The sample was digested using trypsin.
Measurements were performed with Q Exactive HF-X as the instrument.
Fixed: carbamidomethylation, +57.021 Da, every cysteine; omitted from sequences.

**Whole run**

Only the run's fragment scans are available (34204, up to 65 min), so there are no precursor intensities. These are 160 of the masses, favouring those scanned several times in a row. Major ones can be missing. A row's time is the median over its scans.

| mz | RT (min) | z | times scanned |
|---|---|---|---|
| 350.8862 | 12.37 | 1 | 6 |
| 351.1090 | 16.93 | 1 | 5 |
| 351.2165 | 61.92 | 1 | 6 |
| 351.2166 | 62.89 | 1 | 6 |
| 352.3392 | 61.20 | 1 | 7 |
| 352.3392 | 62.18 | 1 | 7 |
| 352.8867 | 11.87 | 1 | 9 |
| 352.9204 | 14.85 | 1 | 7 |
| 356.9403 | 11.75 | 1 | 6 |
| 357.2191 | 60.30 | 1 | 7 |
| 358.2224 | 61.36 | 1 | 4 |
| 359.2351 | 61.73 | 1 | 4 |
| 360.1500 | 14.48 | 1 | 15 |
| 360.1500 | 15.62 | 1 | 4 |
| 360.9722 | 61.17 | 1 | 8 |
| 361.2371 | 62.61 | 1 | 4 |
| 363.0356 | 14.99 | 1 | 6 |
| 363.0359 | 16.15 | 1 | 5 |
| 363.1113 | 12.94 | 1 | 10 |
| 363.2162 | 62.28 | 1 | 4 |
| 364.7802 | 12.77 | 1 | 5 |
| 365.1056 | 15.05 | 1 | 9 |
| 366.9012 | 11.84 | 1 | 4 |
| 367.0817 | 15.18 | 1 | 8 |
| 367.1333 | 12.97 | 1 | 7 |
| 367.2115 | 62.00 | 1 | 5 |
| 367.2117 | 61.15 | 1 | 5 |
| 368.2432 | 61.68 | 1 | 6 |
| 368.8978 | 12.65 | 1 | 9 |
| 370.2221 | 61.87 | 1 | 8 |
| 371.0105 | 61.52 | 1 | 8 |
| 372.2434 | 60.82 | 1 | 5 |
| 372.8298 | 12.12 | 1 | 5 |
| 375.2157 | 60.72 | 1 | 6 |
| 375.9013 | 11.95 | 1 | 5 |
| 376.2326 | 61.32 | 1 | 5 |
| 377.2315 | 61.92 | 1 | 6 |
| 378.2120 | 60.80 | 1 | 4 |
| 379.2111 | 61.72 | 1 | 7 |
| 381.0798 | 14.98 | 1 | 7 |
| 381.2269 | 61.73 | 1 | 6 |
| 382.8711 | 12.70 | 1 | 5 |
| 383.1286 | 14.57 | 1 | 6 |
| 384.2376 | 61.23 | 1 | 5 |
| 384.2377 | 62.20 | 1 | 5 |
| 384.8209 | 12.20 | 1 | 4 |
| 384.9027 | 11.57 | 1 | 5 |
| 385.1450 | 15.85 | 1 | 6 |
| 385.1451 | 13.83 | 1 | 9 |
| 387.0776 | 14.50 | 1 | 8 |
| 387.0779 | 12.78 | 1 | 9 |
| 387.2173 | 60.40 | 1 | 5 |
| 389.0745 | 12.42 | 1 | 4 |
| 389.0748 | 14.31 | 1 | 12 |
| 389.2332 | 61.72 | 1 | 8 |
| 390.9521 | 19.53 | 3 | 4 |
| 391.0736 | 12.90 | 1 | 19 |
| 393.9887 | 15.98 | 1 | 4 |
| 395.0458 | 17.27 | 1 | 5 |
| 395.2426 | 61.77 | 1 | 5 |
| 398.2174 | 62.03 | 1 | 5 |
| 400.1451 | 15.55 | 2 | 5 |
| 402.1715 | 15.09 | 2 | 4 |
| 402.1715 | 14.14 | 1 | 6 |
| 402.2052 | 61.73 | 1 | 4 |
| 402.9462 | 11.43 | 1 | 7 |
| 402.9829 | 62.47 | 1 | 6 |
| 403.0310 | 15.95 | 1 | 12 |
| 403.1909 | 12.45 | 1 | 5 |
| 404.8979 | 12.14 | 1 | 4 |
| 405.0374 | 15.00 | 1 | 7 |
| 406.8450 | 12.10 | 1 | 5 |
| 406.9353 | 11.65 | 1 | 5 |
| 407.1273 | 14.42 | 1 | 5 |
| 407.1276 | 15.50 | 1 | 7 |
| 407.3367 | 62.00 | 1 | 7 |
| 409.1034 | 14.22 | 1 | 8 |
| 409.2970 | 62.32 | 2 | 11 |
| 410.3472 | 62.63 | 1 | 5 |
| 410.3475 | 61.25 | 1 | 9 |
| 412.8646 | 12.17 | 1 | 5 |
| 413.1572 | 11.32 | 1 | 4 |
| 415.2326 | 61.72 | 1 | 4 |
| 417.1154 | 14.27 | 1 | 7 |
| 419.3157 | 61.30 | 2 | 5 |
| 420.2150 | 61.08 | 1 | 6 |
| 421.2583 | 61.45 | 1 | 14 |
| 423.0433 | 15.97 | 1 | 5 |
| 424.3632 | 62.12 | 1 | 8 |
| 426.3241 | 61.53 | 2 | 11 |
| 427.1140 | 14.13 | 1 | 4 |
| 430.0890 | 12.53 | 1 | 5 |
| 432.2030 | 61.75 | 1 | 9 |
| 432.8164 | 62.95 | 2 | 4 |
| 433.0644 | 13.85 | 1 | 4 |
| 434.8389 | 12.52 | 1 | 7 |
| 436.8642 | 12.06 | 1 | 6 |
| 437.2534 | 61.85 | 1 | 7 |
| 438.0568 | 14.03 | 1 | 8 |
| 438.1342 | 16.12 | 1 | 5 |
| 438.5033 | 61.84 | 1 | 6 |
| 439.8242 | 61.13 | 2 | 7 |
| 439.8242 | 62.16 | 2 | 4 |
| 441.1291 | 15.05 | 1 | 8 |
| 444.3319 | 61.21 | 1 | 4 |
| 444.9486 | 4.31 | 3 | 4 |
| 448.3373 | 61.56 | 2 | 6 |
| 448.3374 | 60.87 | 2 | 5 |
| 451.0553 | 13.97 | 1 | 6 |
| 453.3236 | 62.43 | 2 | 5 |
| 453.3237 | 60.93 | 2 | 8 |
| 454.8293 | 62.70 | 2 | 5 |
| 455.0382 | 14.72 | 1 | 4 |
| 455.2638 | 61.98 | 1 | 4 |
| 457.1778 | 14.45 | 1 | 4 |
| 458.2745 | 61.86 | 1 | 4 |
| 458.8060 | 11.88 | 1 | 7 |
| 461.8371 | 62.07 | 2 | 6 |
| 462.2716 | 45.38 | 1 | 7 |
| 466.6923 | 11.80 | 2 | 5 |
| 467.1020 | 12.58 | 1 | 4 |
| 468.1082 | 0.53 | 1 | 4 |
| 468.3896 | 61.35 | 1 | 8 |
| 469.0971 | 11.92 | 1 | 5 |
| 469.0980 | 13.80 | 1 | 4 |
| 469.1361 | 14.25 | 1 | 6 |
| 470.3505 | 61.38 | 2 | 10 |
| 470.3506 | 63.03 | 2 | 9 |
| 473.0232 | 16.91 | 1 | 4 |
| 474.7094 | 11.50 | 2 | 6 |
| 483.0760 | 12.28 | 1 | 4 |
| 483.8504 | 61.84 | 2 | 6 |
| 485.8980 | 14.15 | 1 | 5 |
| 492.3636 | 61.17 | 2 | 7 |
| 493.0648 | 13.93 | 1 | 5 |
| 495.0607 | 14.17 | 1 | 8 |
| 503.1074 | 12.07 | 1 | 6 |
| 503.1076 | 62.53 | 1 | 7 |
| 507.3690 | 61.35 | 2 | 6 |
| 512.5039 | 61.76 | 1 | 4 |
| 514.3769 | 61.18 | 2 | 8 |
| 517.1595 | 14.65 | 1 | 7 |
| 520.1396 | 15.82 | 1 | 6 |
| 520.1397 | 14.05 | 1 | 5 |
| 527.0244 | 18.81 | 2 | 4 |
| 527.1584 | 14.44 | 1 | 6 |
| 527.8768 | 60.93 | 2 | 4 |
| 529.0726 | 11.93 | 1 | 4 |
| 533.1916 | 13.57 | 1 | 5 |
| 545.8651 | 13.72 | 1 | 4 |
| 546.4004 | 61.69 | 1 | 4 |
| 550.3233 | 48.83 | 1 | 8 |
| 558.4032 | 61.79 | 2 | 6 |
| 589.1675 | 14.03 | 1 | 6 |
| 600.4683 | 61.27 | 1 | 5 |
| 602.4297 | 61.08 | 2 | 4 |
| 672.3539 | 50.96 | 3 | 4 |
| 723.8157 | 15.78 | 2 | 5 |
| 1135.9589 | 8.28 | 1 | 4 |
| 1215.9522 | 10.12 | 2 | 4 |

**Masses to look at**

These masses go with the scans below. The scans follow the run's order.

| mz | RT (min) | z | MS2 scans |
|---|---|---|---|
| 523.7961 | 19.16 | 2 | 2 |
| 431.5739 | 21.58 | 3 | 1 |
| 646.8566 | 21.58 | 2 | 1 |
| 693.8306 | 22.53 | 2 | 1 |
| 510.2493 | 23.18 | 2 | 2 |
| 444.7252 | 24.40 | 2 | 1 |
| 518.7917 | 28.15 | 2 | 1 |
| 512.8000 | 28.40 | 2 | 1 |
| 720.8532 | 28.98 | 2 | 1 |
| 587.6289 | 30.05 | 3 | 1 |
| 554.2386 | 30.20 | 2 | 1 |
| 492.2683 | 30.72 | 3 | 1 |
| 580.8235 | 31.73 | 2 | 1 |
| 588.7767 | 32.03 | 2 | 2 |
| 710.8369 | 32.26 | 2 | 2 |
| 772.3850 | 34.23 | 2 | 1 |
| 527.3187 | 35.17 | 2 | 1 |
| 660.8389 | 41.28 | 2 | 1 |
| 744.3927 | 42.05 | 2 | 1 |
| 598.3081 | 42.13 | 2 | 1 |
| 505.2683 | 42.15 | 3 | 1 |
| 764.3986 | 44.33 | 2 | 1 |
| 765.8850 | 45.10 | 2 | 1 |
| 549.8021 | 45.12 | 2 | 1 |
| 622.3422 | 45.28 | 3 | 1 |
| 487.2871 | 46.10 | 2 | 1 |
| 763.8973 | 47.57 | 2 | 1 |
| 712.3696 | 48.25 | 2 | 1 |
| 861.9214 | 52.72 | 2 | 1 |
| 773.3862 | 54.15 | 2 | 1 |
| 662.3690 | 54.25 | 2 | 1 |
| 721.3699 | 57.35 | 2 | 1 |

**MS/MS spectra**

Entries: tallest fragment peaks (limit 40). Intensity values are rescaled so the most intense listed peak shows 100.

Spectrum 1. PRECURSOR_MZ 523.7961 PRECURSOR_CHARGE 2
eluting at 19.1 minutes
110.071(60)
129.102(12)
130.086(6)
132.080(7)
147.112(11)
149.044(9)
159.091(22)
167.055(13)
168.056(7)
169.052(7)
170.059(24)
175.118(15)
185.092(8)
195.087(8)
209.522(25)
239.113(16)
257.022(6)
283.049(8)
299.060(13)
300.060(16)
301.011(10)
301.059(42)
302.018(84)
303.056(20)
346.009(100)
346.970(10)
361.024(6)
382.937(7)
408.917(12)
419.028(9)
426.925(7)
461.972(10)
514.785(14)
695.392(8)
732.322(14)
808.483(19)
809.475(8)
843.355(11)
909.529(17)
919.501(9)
Interpretation: HTLAQAIHR (secure, 98%)
Peaks accounted for: imm(H) 110.071; y7 808.483; y8 909.529; b2 239.113; y1 175.118; parent-H2O++ 514.785; y6 695.392

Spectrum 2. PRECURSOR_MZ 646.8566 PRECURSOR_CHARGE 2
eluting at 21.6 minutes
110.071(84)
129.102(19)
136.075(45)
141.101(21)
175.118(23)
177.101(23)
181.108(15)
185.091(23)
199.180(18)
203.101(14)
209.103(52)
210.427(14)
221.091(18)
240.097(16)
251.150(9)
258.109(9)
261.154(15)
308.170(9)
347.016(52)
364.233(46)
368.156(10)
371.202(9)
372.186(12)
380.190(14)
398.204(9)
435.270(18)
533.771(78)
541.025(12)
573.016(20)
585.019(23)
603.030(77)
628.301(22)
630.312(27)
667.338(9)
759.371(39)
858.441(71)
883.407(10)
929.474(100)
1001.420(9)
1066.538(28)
Interpretation: IIHAVEQAQGAR (probable, 90%)
Peaks accounted for: y9 929.474; imm(H) 110.071; y10++ 533.771; y8 858.441; internal HA 209.103; b3 364.233; y7 759.371; y10 1066.538; y1 175.118; a2 199.180; b4 435.270; internal EQ-H2O 240.097; internal HA-CO 181.108; y7++ 380.190; internal HAV 308.170; internal IH 251.150; internal EQ 258.109

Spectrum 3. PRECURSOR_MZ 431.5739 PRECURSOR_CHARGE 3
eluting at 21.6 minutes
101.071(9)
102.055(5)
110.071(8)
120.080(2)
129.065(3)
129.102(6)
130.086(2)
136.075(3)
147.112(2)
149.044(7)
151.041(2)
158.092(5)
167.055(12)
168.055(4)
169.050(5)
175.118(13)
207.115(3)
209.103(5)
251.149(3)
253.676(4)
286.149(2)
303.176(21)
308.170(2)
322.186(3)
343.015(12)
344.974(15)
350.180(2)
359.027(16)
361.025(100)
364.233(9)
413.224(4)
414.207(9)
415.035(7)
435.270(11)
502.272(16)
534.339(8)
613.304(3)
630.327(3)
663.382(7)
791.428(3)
Same neutral mass as scan 2, in a different charge state and at about the same time. Recurring here: scan 2's b3, b4 and y1.
Interpretation: IIHAVEQAQGAR (secure, 99%)
Peaks accounted for: y3 303.176; y5 502.272; y1 175.118; b4 435.270; imm(Q) 101.071; y4-NH3 414.207; b3 364.233; imm(H) 110.071; b5 534.339; b6 663.382; y1-NH3 158.092; imm(E) 102.055; y4-H2O 413.224; y6-NH3 613.304; y6 630.327; internal IHA 322.186; y3-NH3 286.149; internal HAV 308.170

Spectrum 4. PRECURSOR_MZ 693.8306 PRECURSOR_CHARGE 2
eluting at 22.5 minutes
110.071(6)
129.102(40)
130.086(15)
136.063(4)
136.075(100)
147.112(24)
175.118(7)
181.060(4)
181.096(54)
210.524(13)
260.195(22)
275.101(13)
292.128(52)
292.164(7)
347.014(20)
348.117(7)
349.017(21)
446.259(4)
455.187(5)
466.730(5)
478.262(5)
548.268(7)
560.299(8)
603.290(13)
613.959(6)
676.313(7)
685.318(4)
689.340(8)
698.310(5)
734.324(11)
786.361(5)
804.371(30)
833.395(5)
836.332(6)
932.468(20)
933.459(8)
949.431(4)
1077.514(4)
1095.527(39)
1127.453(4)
Interpretation: YQYKDENGELK (secure, 99%)
Peaks accounted for: imm(Y) 136.075; b2 292.128; y1-H2O 129.102; y9 1095.527; y7 804.371; y1 147.112; y2 260.195; y8 932.468; y1-NH3 130.086; y10-H2O++ 603.290; b2-NH3 275.101; y6 689.340; y5 560.299; y9++ 548.268; internal YK 292.164; b5 698.310; y7-H2O 786.361; b3 455.187; y8++ 466.730; y4 446.259; parent-NH3++ 685.318; y9-H2O 1077.514; b9 1127.453

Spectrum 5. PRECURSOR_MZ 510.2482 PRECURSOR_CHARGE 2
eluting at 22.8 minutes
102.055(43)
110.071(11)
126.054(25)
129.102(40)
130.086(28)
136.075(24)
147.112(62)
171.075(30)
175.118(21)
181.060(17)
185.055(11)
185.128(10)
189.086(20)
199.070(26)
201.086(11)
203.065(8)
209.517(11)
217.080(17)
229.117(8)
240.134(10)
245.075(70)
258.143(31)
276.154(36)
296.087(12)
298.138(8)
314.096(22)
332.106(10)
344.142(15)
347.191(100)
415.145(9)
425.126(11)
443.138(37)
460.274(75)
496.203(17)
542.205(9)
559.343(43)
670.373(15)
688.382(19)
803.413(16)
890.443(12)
Interpretation: ESDEVIAEK (secure, 99%)
Peaks accounted for: y3 347.191; y4 460.274; internal DE 245.075; y1 147.112; a1 102.055; y5 559.343; y1-H2O 129.102; b4-H2O 443.138; y2 276.154; y2-H2O 258.143; y1-NH3 130.086; b2-H2O 199.070; b3-H2O 314.096; a2 189.086; y6 688.382; b2 217.080; y7 803.413; internal DEV 344.142; y6-H2O 670.373; y8 890.443; internal SD-H2O 185.055; internal AE 201.086; internal IA 185.128; b3 332.106; b5-H2O 542.205; internal EV 229.117; internal SD 203.065

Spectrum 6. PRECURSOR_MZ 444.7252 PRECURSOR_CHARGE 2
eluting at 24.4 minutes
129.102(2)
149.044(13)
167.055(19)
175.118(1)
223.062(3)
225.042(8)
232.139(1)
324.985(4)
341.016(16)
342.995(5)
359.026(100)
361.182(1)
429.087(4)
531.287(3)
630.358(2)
Interpretation: EEVGIEGR (probable, 90%)
Peaks accounted for: y5 531.287; y6 630.358; y3 361.182; y2 232.139; y1 175.118

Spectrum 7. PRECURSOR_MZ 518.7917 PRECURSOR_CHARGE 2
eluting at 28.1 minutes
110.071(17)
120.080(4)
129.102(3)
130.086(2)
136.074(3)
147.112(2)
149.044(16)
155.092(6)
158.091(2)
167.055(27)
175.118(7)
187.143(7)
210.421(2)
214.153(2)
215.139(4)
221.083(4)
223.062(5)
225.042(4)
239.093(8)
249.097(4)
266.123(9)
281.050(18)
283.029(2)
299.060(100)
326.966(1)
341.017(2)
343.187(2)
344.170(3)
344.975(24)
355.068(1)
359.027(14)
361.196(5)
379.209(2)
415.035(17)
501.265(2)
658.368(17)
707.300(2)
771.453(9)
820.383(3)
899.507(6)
Interpretation: HQIPAMLAR (secure, 98%)
Peaks accounted for: imm(H) 110.071; y6 658.368; y7 771.453; b2 266.123; y1 175.118; y8 899.507; b3-H2O 361.196; b2-NH3 249.097; b3 379.209; y1-NH3 158.091

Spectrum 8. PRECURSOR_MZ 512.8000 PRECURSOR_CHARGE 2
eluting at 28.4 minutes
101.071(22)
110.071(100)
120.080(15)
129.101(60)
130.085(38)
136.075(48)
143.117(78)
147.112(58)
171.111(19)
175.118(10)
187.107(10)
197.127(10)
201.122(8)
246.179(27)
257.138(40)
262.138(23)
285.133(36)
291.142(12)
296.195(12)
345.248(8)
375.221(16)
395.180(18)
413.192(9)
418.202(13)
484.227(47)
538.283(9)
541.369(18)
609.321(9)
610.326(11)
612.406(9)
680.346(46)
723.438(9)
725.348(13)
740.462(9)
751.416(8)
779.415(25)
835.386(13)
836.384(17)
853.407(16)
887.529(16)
Interpretation: HFQAPVVVK (secure, 99%)
Peaks accounted for: imm(H) 110.071; y1-H2O 129.101; y1 147.112; b4 484.227; b6 680.346; a2 257.138; y1-NH3 130.085; b2 285.133; y2 246.179; b7 779.415; imm(Q) 101.071; b3-H2O 395.180; y5 541.369; y8 887.529; imm(F) 120.080; b5++ 291.142; internal PVV 296.195; internal PV 197.127; y6 612.406; y7-NH3 723.438; y7 740.462; b3 413.192; a7 751.416; y3 345.248

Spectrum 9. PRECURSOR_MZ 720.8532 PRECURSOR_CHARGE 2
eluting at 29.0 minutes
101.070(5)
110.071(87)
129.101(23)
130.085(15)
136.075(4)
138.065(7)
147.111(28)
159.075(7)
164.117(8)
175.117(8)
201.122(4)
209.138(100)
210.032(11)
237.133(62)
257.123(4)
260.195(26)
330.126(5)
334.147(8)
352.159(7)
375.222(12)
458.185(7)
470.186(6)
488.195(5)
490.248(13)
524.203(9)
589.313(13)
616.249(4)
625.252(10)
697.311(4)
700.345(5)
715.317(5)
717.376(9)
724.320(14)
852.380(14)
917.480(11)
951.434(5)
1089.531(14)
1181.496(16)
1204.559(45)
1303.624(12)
Interpretation: HVDGDTVQVDDLK (secure, 99%)
Peaks accounted for: a2 209.138; imm(H) 110.071; b2 237.133; y11 1204.559; y1 147.111; y2 260.195; y1-H2O 129.101; b11 1181.496; y1-NH3 130.085; b7 724.320; y10 1089.531; b8 852.380; y4 490.248; y5 589.313; y3 375.222; y12 1303.624; y8 917.480; b6 625.252; y6 717.376; b5 524.203; b3-H2O 334.147; b3 352.159; internal QVDD 458.185; y6-NH3 700.345; imm(Q) 101.070; internal VDD 330.126; internal TV 201.122

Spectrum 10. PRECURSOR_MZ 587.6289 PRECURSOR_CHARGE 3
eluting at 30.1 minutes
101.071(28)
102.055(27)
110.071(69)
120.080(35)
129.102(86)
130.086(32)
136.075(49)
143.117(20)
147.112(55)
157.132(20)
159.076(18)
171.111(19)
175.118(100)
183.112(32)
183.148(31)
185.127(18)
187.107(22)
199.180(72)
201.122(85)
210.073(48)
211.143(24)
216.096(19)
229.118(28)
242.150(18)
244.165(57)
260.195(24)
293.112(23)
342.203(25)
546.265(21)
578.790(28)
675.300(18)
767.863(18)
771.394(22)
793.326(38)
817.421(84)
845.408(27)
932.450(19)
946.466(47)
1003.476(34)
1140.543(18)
Interpretation: IIEQHHADPAEMLTR (probable, 90%)
Peaks accounted for: y1 175.118; y7 817.421; a2 199.180; imm(H) 110.071; y9 1003.476; imm(Q) 101.071; imm(E) 102.055; y8 932.450; y10 1140.543; y13++ 767.863

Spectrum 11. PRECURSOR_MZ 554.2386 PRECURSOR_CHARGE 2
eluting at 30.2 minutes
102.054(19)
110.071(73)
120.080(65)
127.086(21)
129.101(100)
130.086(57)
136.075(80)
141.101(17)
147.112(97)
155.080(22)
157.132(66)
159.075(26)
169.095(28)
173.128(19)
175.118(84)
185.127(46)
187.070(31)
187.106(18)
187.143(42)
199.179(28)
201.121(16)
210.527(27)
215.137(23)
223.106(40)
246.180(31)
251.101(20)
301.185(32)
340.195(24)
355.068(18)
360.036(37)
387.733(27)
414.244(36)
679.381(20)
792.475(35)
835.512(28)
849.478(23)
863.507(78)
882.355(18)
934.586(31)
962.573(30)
Interpretation: not identified

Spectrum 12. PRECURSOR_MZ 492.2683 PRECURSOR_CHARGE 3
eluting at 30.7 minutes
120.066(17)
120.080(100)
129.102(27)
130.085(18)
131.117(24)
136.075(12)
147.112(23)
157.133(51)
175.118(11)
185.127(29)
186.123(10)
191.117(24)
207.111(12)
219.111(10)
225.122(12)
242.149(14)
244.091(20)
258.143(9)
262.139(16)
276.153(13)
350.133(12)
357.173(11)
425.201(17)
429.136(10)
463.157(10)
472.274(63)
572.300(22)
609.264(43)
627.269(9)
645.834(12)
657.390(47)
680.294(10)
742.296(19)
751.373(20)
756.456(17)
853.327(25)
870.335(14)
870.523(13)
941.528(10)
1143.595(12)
Interpretation: IAFSDANVGKPVEK (secure, 99%)
Peaks accounted for: imm(F) 120.080; y4 472.274; a2 157.133; y6 657.390; b2 185.127; y1-H2O 129.102; internal AF-CO 191.117; y1 147.112; y11++ 572.300; y1-NH3 130.085; y7 756.456; y2 276.153; y11 1143.595; y12++ 645.834; internal FSD 350.133; internal AF 219.111; y9 941.528; internal GK 186.123; y2-H2O 258.143

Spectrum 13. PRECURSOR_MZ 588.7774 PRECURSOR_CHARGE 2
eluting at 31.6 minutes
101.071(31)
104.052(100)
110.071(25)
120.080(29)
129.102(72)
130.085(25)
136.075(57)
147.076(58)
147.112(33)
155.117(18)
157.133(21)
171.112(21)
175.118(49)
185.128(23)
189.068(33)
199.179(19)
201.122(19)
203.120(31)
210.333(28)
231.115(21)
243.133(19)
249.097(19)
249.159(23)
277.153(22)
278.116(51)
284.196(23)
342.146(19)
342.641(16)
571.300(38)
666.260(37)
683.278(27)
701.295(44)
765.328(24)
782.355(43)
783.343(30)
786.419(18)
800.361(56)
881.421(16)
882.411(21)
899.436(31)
Interpretation: QHGYNTVVMGA (probable, 90%)
Peaks accounted for: imm(M) 104.052; y2 147.076; imm(Y) 136.075; b7 800.361; y3 278.116; b6 701.295; b7-H2O 782.355; internal MG 189.068; b8 899.436; internal VM-CO 203.120; a1 101.071; b7-NH3 783.343; b6-H2O 683.278; imm(H) 110.071; internal VM 231.115; b8-NH3 882.411; b2-NH3 249.097; b6-H2O++ 342.146; internal TV 201.122; b8-H2O 881.421; b6-NH3++ 342.641

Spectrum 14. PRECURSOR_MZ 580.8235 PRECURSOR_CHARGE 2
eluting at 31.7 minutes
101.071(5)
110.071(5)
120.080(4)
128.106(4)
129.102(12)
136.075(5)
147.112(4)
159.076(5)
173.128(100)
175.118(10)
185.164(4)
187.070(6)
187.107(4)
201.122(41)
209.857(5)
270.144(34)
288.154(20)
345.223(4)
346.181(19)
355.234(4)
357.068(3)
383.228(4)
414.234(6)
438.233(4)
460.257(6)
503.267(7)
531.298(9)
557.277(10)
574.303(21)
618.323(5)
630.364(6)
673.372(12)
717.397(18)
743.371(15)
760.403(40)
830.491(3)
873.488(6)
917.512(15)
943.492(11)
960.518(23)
Interpretation: unknown

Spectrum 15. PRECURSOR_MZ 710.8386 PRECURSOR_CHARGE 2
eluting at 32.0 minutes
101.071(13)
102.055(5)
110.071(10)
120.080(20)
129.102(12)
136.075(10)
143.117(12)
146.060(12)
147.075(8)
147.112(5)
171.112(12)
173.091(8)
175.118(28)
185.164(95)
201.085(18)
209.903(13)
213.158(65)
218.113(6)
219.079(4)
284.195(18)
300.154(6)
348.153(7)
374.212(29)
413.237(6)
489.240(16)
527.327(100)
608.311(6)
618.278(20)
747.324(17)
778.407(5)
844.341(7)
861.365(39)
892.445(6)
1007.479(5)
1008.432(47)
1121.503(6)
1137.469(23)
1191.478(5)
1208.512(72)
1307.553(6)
Interpretation: IVAEFNEEDAQR (secure, 99%)
Peaks accounted for: a2 185.164; y10 1208.512; b2 213.158; y8 1008.432; y7 861.365; y3 374.212; y1 175.118; y9 1137.469; y5 618.278; imm(F) 120.080; b3 284.195; internal AE 201.085; y6 747.324; y4 489.240; imm(Q) 101.071; internal VA-CO 143.117; internal VA 171.112; internal AE-CO 173.091; y7-NH3 844.341; internal AEF 348.153; internal VAE 300.154; b4 413.237; imm(E) 102.055; y10-NH3 1191.478

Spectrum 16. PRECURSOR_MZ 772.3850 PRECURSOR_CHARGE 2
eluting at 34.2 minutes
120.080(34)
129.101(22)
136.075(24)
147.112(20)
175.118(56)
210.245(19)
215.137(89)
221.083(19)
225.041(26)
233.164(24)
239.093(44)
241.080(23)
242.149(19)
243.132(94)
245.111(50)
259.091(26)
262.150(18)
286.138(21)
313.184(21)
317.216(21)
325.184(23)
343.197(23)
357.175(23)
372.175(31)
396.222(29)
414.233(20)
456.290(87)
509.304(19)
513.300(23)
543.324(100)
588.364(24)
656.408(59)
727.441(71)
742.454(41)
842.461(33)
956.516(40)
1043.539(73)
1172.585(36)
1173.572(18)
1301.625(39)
Interpretation: LEEESNDALSPAIR (secure, 99%)
Peaks accounted for: y5 543.324; b2 243.132; a2 215.137; y4 456.290; y10 1043.539; y7 727.441; y6 656.408; y1 175.118; y9 956.516; y12 1301.625; y11 1172.585; y8 842.461; b3 372.175; internal EE 259.091; internal EE-H2O 241.080

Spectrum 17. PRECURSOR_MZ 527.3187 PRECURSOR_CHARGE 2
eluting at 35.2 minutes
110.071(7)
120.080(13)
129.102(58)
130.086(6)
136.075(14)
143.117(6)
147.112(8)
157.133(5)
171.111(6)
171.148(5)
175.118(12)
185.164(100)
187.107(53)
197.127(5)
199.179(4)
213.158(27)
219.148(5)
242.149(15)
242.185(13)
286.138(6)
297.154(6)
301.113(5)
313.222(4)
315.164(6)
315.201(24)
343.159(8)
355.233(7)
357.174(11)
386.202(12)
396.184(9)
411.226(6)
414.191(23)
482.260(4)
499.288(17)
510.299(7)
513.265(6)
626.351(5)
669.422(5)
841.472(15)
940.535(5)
Interpretation: IVGDGIAIKPA (secure, 99%)
Peaks accounted for: a2 185.164; y2 187.107; b2 213.158; y3 315.201; y9 841.472; internal GIA 242.149; a3 242.185; internal DGIA 357.174; internal GDGI 343.159; internal GIAI 355.233; internal DGI 286.138; internal GI-CO 143.117; internal GI 171.111; b7 626.351; y10 940.535; y7 669.422; internal AIK 313.222

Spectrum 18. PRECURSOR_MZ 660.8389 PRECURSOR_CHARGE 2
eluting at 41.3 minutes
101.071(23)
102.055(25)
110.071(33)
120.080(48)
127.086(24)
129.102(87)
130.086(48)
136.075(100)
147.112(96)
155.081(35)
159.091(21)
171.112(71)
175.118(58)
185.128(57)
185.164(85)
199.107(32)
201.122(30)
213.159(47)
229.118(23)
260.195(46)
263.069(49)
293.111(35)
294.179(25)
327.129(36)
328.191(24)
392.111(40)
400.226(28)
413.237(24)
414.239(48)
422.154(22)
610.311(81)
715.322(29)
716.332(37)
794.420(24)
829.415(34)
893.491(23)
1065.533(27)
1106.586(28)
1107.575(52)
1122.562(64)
Interpretation: TPGGDVEYEILK (secure, 99%)
Peaks accounted for: imm(Y) 136.075; y1 147.112; y1-H2O 129.102; y11++ 610.311; a2 171.112; y10 1122.562; y1-NH3 130.086; y2 260.195; internal PGGD 327.129; b2 199.107; y9 1065.533; imm(E) 102.055; y6 794.420; y7 893.491; internal EYE 422.154

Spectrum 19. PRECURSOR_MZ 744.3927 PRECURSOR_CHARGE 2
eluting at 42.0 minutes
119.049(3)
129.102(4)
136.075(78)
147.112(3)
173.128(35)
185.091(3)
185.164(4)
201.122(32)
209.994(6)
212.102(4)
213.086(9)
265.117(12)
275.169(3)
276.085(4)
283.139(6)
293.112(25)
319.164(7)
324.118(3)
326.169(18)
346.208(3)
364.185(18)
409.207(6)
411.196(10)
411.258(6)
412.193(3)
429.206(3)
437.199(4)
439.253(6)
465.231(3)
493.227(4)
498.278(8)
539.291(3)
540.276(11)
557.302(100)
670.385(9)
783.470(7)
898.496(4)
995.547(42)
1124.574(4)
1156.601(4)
Interpretation: SLYEPDLIPNAQK (secure, 99%)
Peaks accounted for: y5 557.302; imm(Y) 136.075; y9 995.547; a2 173.128; b2 201.122; internal YE 293.112; b3 364.185; internal PDL 326.169; internal YE-CO 265.117; y5-NH3 540.276; internal PNAQ 411.196; internal PD 213.086; y6 670.385; y9++ 498.278; y7 783.470; internal PNA 283.139; internal PDLI 439.253; y8 898.496; b4 493.227; internal PN 212.102; y1-H2O 129.102; y3 346.208; y2 275.169; y1 147.112; a4 465.231; internal PD-CO 185.091

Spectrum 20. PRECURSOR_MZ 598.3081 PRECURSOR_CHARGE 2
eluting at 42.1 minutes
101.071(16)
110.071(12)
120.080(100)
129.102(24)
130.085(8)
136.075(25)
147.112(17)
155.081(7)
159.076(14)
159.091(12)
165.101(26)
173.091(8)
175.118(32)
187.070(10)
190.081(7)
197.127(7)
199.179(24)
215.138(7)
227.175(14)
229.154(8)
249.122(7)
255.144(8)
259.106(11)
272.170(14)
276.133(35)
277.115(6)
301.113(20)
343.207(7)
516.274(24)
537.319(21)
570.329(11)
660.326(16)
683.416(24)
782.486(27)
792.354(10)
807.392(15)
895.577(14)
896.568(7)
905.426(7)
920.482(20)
Interpretation: unassigned

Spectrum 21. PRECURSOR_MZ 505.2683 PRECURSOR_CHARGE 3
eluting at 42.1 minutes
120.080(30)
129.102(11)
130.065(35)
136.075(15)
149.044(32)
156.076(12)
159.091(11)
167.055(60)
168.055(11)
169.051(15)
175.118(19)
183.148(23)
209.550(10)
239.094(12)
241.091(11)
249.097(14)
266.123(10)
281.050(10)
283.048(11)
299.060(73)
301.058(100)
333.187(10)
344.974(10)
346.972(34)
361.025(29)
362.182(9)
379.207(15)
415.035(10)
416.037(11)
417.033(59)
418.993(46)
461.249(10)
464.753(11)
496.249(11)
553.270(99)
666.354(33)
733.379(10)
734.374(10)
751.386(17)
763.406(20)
Interpretation: no reliable match

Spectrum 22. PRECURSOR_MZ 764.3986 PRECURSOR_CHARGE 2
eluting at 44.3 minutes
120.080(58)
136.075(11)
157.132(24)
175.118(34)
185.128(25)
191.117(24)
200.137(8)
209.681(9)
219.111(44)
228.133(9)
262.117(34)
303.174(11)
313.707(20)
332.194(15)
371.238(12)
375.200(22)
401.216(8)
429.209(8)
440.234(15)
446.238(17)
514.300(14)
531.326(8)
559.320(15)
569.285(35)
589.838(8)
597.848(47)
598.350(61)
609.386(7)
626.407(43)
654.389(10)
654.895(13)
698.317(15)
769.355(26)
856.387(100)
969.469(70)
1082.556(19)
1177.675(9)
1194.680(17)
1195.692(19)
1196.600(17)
Interpretation: ALFNLLSAEEHQR (secure, 99%)
Peaks accounted for: y7 856.387; y8 969.469; imm(F) 120.080; internal FN 262.117; y1 175.118; y6 769.355; b2 185.128; a2 157.132; internal LFN 375.200; y9 1082.556; y10 1196.600; b4 446.238; y5 698.317; y3 440.234; b3 332.194; b5 559.320; y2 303.174; b6-H2O 654.389; internal NL 228.133; internal NL-CO 200.137; a5 531.326; b4-NH3 429.209

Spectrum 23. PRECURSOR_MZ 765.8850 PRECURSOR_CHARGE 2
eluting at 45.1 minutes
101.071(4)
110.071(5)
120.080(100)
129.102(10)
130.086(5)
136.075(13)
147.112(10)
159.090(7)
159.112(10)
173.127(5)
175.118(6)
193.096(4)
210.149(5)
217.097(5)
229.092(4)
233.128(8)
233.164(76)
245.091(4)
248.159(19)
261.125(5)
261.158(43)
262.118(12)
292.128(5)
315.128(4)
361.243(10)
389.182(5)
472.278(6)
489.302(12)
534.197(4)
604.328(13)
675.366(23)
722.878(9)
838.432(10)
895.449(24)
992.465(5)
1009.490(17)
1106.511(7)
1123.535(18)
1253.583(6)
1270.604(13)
Interpretation: FLFNNGYADQITK (secure, 99%)
Peaks accounted for: imm(F) 120.080; a2 233.164; b2 261.158; y8 895.449; y6 675.366; y2 248.159; y10 1123.535; y9 1009.490; imm(Y) 136.075; y11 1270.604; y5 604.328; internal FN 262.118; y4 489.302; y1 147.112; y1-H2O 129.102; y7 838.432; y3 361.243; y10-NH3 1106.511; y11-NH3 1253.583; y4-NH3 472.278; y9-NH3 992.465; internal GYA 292.128; y1-NH3 130.086; internal ADQ 315.128; imm(Q) 101.071; internal NN 229.092

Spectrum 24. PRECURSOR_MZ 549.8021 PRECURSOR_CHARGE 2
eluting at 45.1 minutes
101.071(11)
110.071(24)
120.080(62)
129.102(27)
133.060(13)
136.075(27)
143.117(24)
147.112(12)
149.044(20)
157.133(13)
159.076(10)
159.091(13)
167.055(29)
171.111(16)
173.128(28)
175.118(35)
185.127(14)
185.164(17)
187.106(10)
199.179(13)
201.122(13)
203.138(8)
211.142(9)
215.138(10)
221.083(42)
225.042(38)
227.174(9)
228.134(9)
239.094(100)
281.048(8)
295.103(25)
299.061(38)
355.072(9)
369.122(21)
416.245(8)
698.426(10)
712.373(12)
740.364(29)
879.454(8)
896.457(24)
Interpretation: not identified

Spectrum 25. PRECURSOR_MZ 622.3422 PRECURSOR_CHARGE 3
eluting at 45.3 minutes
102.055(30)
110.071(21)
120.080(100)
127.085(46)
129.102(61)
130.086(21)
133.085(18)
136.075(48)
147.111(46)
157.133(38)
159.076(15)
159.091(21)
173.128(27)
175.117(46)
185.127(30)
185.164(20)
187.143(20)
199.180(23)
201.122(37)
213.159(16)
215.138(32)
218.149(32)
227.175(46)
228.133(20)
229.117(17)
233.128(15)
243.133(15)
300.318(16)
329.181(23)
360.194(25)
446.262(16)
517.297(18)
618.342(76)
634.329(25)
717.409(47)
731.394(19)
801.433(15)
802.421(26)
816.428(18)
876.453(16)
Interpretation: unassigned

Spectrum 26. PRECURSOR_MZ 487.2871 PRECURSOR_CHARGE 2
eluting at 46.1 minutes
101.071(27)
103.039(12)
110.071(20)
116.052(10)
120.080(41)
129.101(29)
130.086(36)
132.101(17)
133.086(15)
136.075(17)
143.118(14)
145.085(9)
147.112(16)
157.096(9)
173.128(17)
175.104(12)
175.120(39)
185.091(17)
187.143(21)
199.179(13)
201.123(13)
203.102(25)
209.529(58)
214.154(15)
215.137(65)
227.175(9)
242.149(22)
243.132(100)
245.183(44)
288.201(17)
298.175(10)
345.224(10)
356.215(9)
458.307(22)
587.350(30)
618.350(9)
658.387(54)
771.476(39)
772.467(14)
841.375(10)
Interpretation: TTLAELIGR (probable, 95%)
Peaks accounted for: y6 658.387; y1 175.120; y7 771.476; y5 587.350; b2 203.102; y4 458.307; b2-H2O 185.091; b3-H2O 298.175; y3 345.224; internal ELI 356.215

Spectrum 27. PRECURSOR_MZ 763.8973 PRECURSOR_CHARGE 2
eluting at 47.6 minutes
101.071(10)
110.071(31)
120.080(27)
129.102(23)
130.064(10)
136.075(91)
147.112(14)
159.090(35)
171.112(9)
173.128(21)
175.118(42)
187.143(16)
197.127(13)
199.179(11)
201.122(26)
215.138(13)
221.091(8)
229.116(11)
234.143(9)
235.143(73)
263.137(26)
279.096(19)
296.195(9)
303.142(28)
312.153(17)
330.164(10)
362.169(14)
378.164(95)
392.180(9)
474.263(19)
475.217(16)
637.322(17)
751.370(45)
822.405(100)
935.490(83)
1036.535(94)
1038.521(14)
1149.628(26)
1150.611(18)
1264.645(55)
Interpretation: VYDLTLANYGLER (secure, 99%)
Peaks accounted for: y7 822.405; b3 378.164; y9 1036.535; imm(Y) 136.075; y8 935.490; a2 235.143; y11 1264.645; y6 751.370; y1 175.118; y10 1149.628; internal DL-CO 201.122; b2 263.137; internal YD 279.096; y4 474.263; internal DLT-H2O 312.153; y5 637.322; internal LT-CO 187.143; internal LT-H2O 197.127; internal LT 215.138; internal DL 229.116; internal DLT 330.164; internal GL 171.112; internal YDL 392.180; internal YG 221.091

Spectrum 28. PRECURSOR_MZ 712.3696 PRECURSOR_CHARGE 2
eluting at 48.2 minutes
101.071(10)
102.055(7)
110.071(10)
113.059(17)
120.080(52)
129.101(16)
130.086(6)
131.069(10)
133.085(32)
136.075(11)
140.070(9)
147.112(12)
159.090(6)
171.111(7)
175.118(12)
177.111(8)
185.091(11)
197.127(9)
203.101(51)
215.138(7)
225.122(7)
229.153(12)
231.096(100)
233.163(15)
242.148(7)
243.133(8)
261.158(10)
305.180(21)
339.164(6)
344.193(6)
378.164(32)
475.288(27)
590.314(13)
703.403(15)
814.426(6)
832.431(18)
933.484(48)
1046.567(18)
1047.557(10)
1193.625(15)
Interpretation: TEFLTELDGISAK (secure, 99%)
Peaks accounted for: b2 231.096; imm(F) 120.080; a2 203.101; y9 933.484; b3 378.164; y5 475.288; y3 305.180; y10 1046.567; y8 832.431; y1-H2O 129.101; y11 1193.625; internal FL-CO 233.163; y7 703.403; y6 590.314; y1 147.112; internal FL 261.158; internal LT-H2O 197.127; internal EL 243.133; imm(E) 102.055; internal GI 171.111; internal LT 215.138; internal EL-H2O 225.122; y1-NH3 130.086; y8-H2O 814.426

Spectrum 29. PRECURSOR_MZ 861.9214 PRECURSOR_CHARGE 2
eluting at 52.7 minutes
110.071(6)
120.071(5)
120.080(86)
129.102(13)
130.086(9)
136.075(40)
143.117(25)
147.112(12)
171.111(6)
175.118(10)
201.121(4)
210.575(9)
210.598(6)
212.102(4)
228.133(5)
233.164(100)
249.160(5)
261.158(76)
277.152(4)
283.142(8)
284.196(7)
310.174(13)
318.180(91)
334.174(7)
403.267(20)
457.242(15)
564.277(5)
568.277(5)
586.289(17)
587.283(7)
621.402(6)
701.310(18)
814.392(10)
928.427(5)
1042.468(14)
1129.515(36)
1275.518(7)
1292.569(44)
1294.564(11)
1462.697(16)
Interpretation: FLGIYSNNLDEFYK (secure, 99%)
Peaks accounted for: a2 233.164; b3 318.180; imm(F) 120.080; b2 261.158; y10 1292.569; imm(Y) 136.075; y9 1129.515; internal LG-CO 143.117; y5 701.310; y4 586.289; y3 457.242; y8 1042.468; y1-H2O 129.102; y2 310.174; y1 147.112; y6 814.392; y1-NH3 130.086; internal GIY 334.174; internal LGI 284.196; internal LG 171.111; y7 928.427; internal NL 228.133; y4-H2O 568.277; internal IY-CO 249.160; internal IY 277.152

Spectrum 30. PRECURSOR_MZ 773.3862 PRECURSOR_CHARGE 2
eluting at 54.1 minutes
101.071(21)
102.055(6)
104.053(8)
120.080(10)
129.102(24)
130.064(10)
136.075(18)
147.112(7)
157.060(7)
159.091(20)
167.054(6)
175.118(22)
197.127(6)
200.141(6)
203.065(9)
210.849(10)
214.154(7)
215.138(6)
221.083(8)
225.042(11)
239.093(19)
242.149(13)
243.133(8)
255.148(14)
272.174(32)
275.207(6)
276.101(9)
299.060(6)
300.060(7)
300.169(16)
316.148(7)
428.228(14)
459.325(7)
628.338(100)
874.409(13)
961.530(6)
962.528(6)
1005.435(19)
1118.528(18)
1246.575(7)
Interpretation: WLQLMMDPQLDR (probable, 90%)
Peaks accounted for: y5 628.338; a2 272.174; y1 175.118; imm(Q) 101.071; imm(W) 159.091; y8 1005.435; y9 1118.528; b2 300.169; b3 428.228; y7 874.409; internal LQ 242.149; imm(M) 104.053; y10 1246.575; internal LQ-CO 214.154

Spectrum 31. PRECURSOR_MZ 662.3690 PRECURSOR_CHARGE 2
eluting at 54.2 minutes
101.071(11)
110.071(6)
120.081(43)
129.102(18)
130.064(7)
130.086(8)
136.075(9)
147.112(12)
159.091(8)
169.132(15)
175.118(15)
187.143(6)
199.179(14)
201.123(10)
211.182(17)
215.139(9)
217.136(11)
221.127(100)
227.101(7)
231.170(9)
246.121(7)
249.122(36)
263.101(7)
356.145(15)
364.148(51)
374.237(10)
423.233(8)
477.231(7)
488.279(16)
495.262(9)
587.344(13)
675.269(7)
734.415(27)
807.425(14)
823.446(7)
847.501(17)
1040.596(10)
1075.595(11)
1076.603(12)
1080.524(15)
Interpretation: TFDLLFVNAGVK (secure, 99%)
Peaks accounted for: a2 221.127; b3 364.148; imm(F) 120.081; b2 249.122; y7 734.415; y1-H2O 129.102; y8 847.501; y5 488.279; y6 587.344; y1 147.112; y4 374.237; y1-NH3 130.086; b4 477.231; internal FD 263.101

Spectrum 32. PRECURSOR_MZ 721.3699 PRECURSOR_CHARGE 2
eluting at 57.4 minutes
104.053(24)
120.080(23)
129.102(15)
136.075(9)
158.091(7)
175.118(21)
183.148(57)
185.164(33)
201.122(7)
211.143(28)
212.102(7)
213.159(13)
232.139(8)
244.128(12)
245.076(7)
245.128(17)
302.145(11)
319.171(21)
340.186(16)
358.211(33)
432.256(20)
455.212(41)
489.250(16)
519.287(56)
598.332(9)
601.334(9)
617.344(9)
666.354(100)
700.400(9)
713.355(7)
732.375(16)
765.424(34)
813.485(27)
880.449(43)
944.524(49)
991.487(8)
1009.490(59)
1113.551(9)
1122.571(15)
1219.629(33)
Interpretation: QTVADTLDYFLR (probable, 90%)
Peaks accounted for: imm(F) 120.080; y1 175.118; y4 598.332; imm(Y) 136.075; y9 1113.551; b2-H2O 212.102; y5 713.355; y1-NH3 158.091

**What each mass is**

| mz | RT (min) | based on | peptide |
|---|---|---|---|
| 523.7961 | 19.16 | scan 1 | HTLAQAIHR |
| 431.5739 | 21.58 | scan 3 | IIHAVEQAQGAR |
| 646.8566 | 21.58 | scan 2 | IIHAVEQAQGAR |
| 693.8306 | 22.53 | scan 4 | YQYKDENGELK |
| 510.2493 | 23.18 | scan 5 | ESDEVIAEK |
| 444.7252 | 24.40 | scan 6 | EEVGIEGR |
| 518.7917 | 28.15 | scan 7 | HQIPAMLAR |
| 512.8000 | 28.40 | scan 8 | HFQAPVVVK |
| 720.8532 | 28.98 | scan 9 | HVDGDTVQVDDLK |
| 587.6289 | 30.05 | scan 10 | IIEQHHADPAEMLTR |
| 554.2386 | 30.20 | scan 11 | no label |
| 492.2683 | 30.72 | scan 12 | IAFSDANVGKPVEK |
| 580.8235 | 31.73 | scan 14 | no label |
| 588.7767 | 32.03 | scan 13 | QHGYNTVVMGA |
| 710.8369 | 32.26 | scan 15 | IVAEFNEEDAQR |
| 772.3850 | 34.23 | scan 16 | LEEESNDALSPAIR |
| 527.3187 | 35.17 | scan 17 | IVGDGIAIKPA |
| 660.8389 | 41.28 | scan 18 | TPGGDVEYEILK |
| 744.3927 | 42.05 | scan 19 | SLYEPDLIPNAQK |
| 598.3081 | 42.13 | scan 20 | no label |
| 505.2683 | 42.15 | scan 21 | no label |
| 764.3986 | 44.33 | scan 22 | ALFNLLSAEEHQR |
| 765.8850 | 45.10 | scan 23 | FLFNNGYADQITK |
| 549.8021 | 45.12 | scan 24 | no label |
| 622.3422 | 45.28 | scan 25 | no label |
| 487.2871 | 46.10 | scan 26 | TTLAELIGR |
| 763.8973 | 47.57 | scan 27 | VYDLTLANYGLER |
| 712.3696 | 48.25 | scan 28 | TEFLTELDGISAK |
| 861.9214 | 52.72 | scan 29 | FLGIYSNNLDEFYK |
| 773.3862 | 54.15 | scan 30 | WLQLMMDPQLDR |
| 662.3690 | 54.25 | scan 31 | TFDLLFVNAGVK |
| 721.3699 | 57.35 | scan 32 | QTVADTLDYFLR |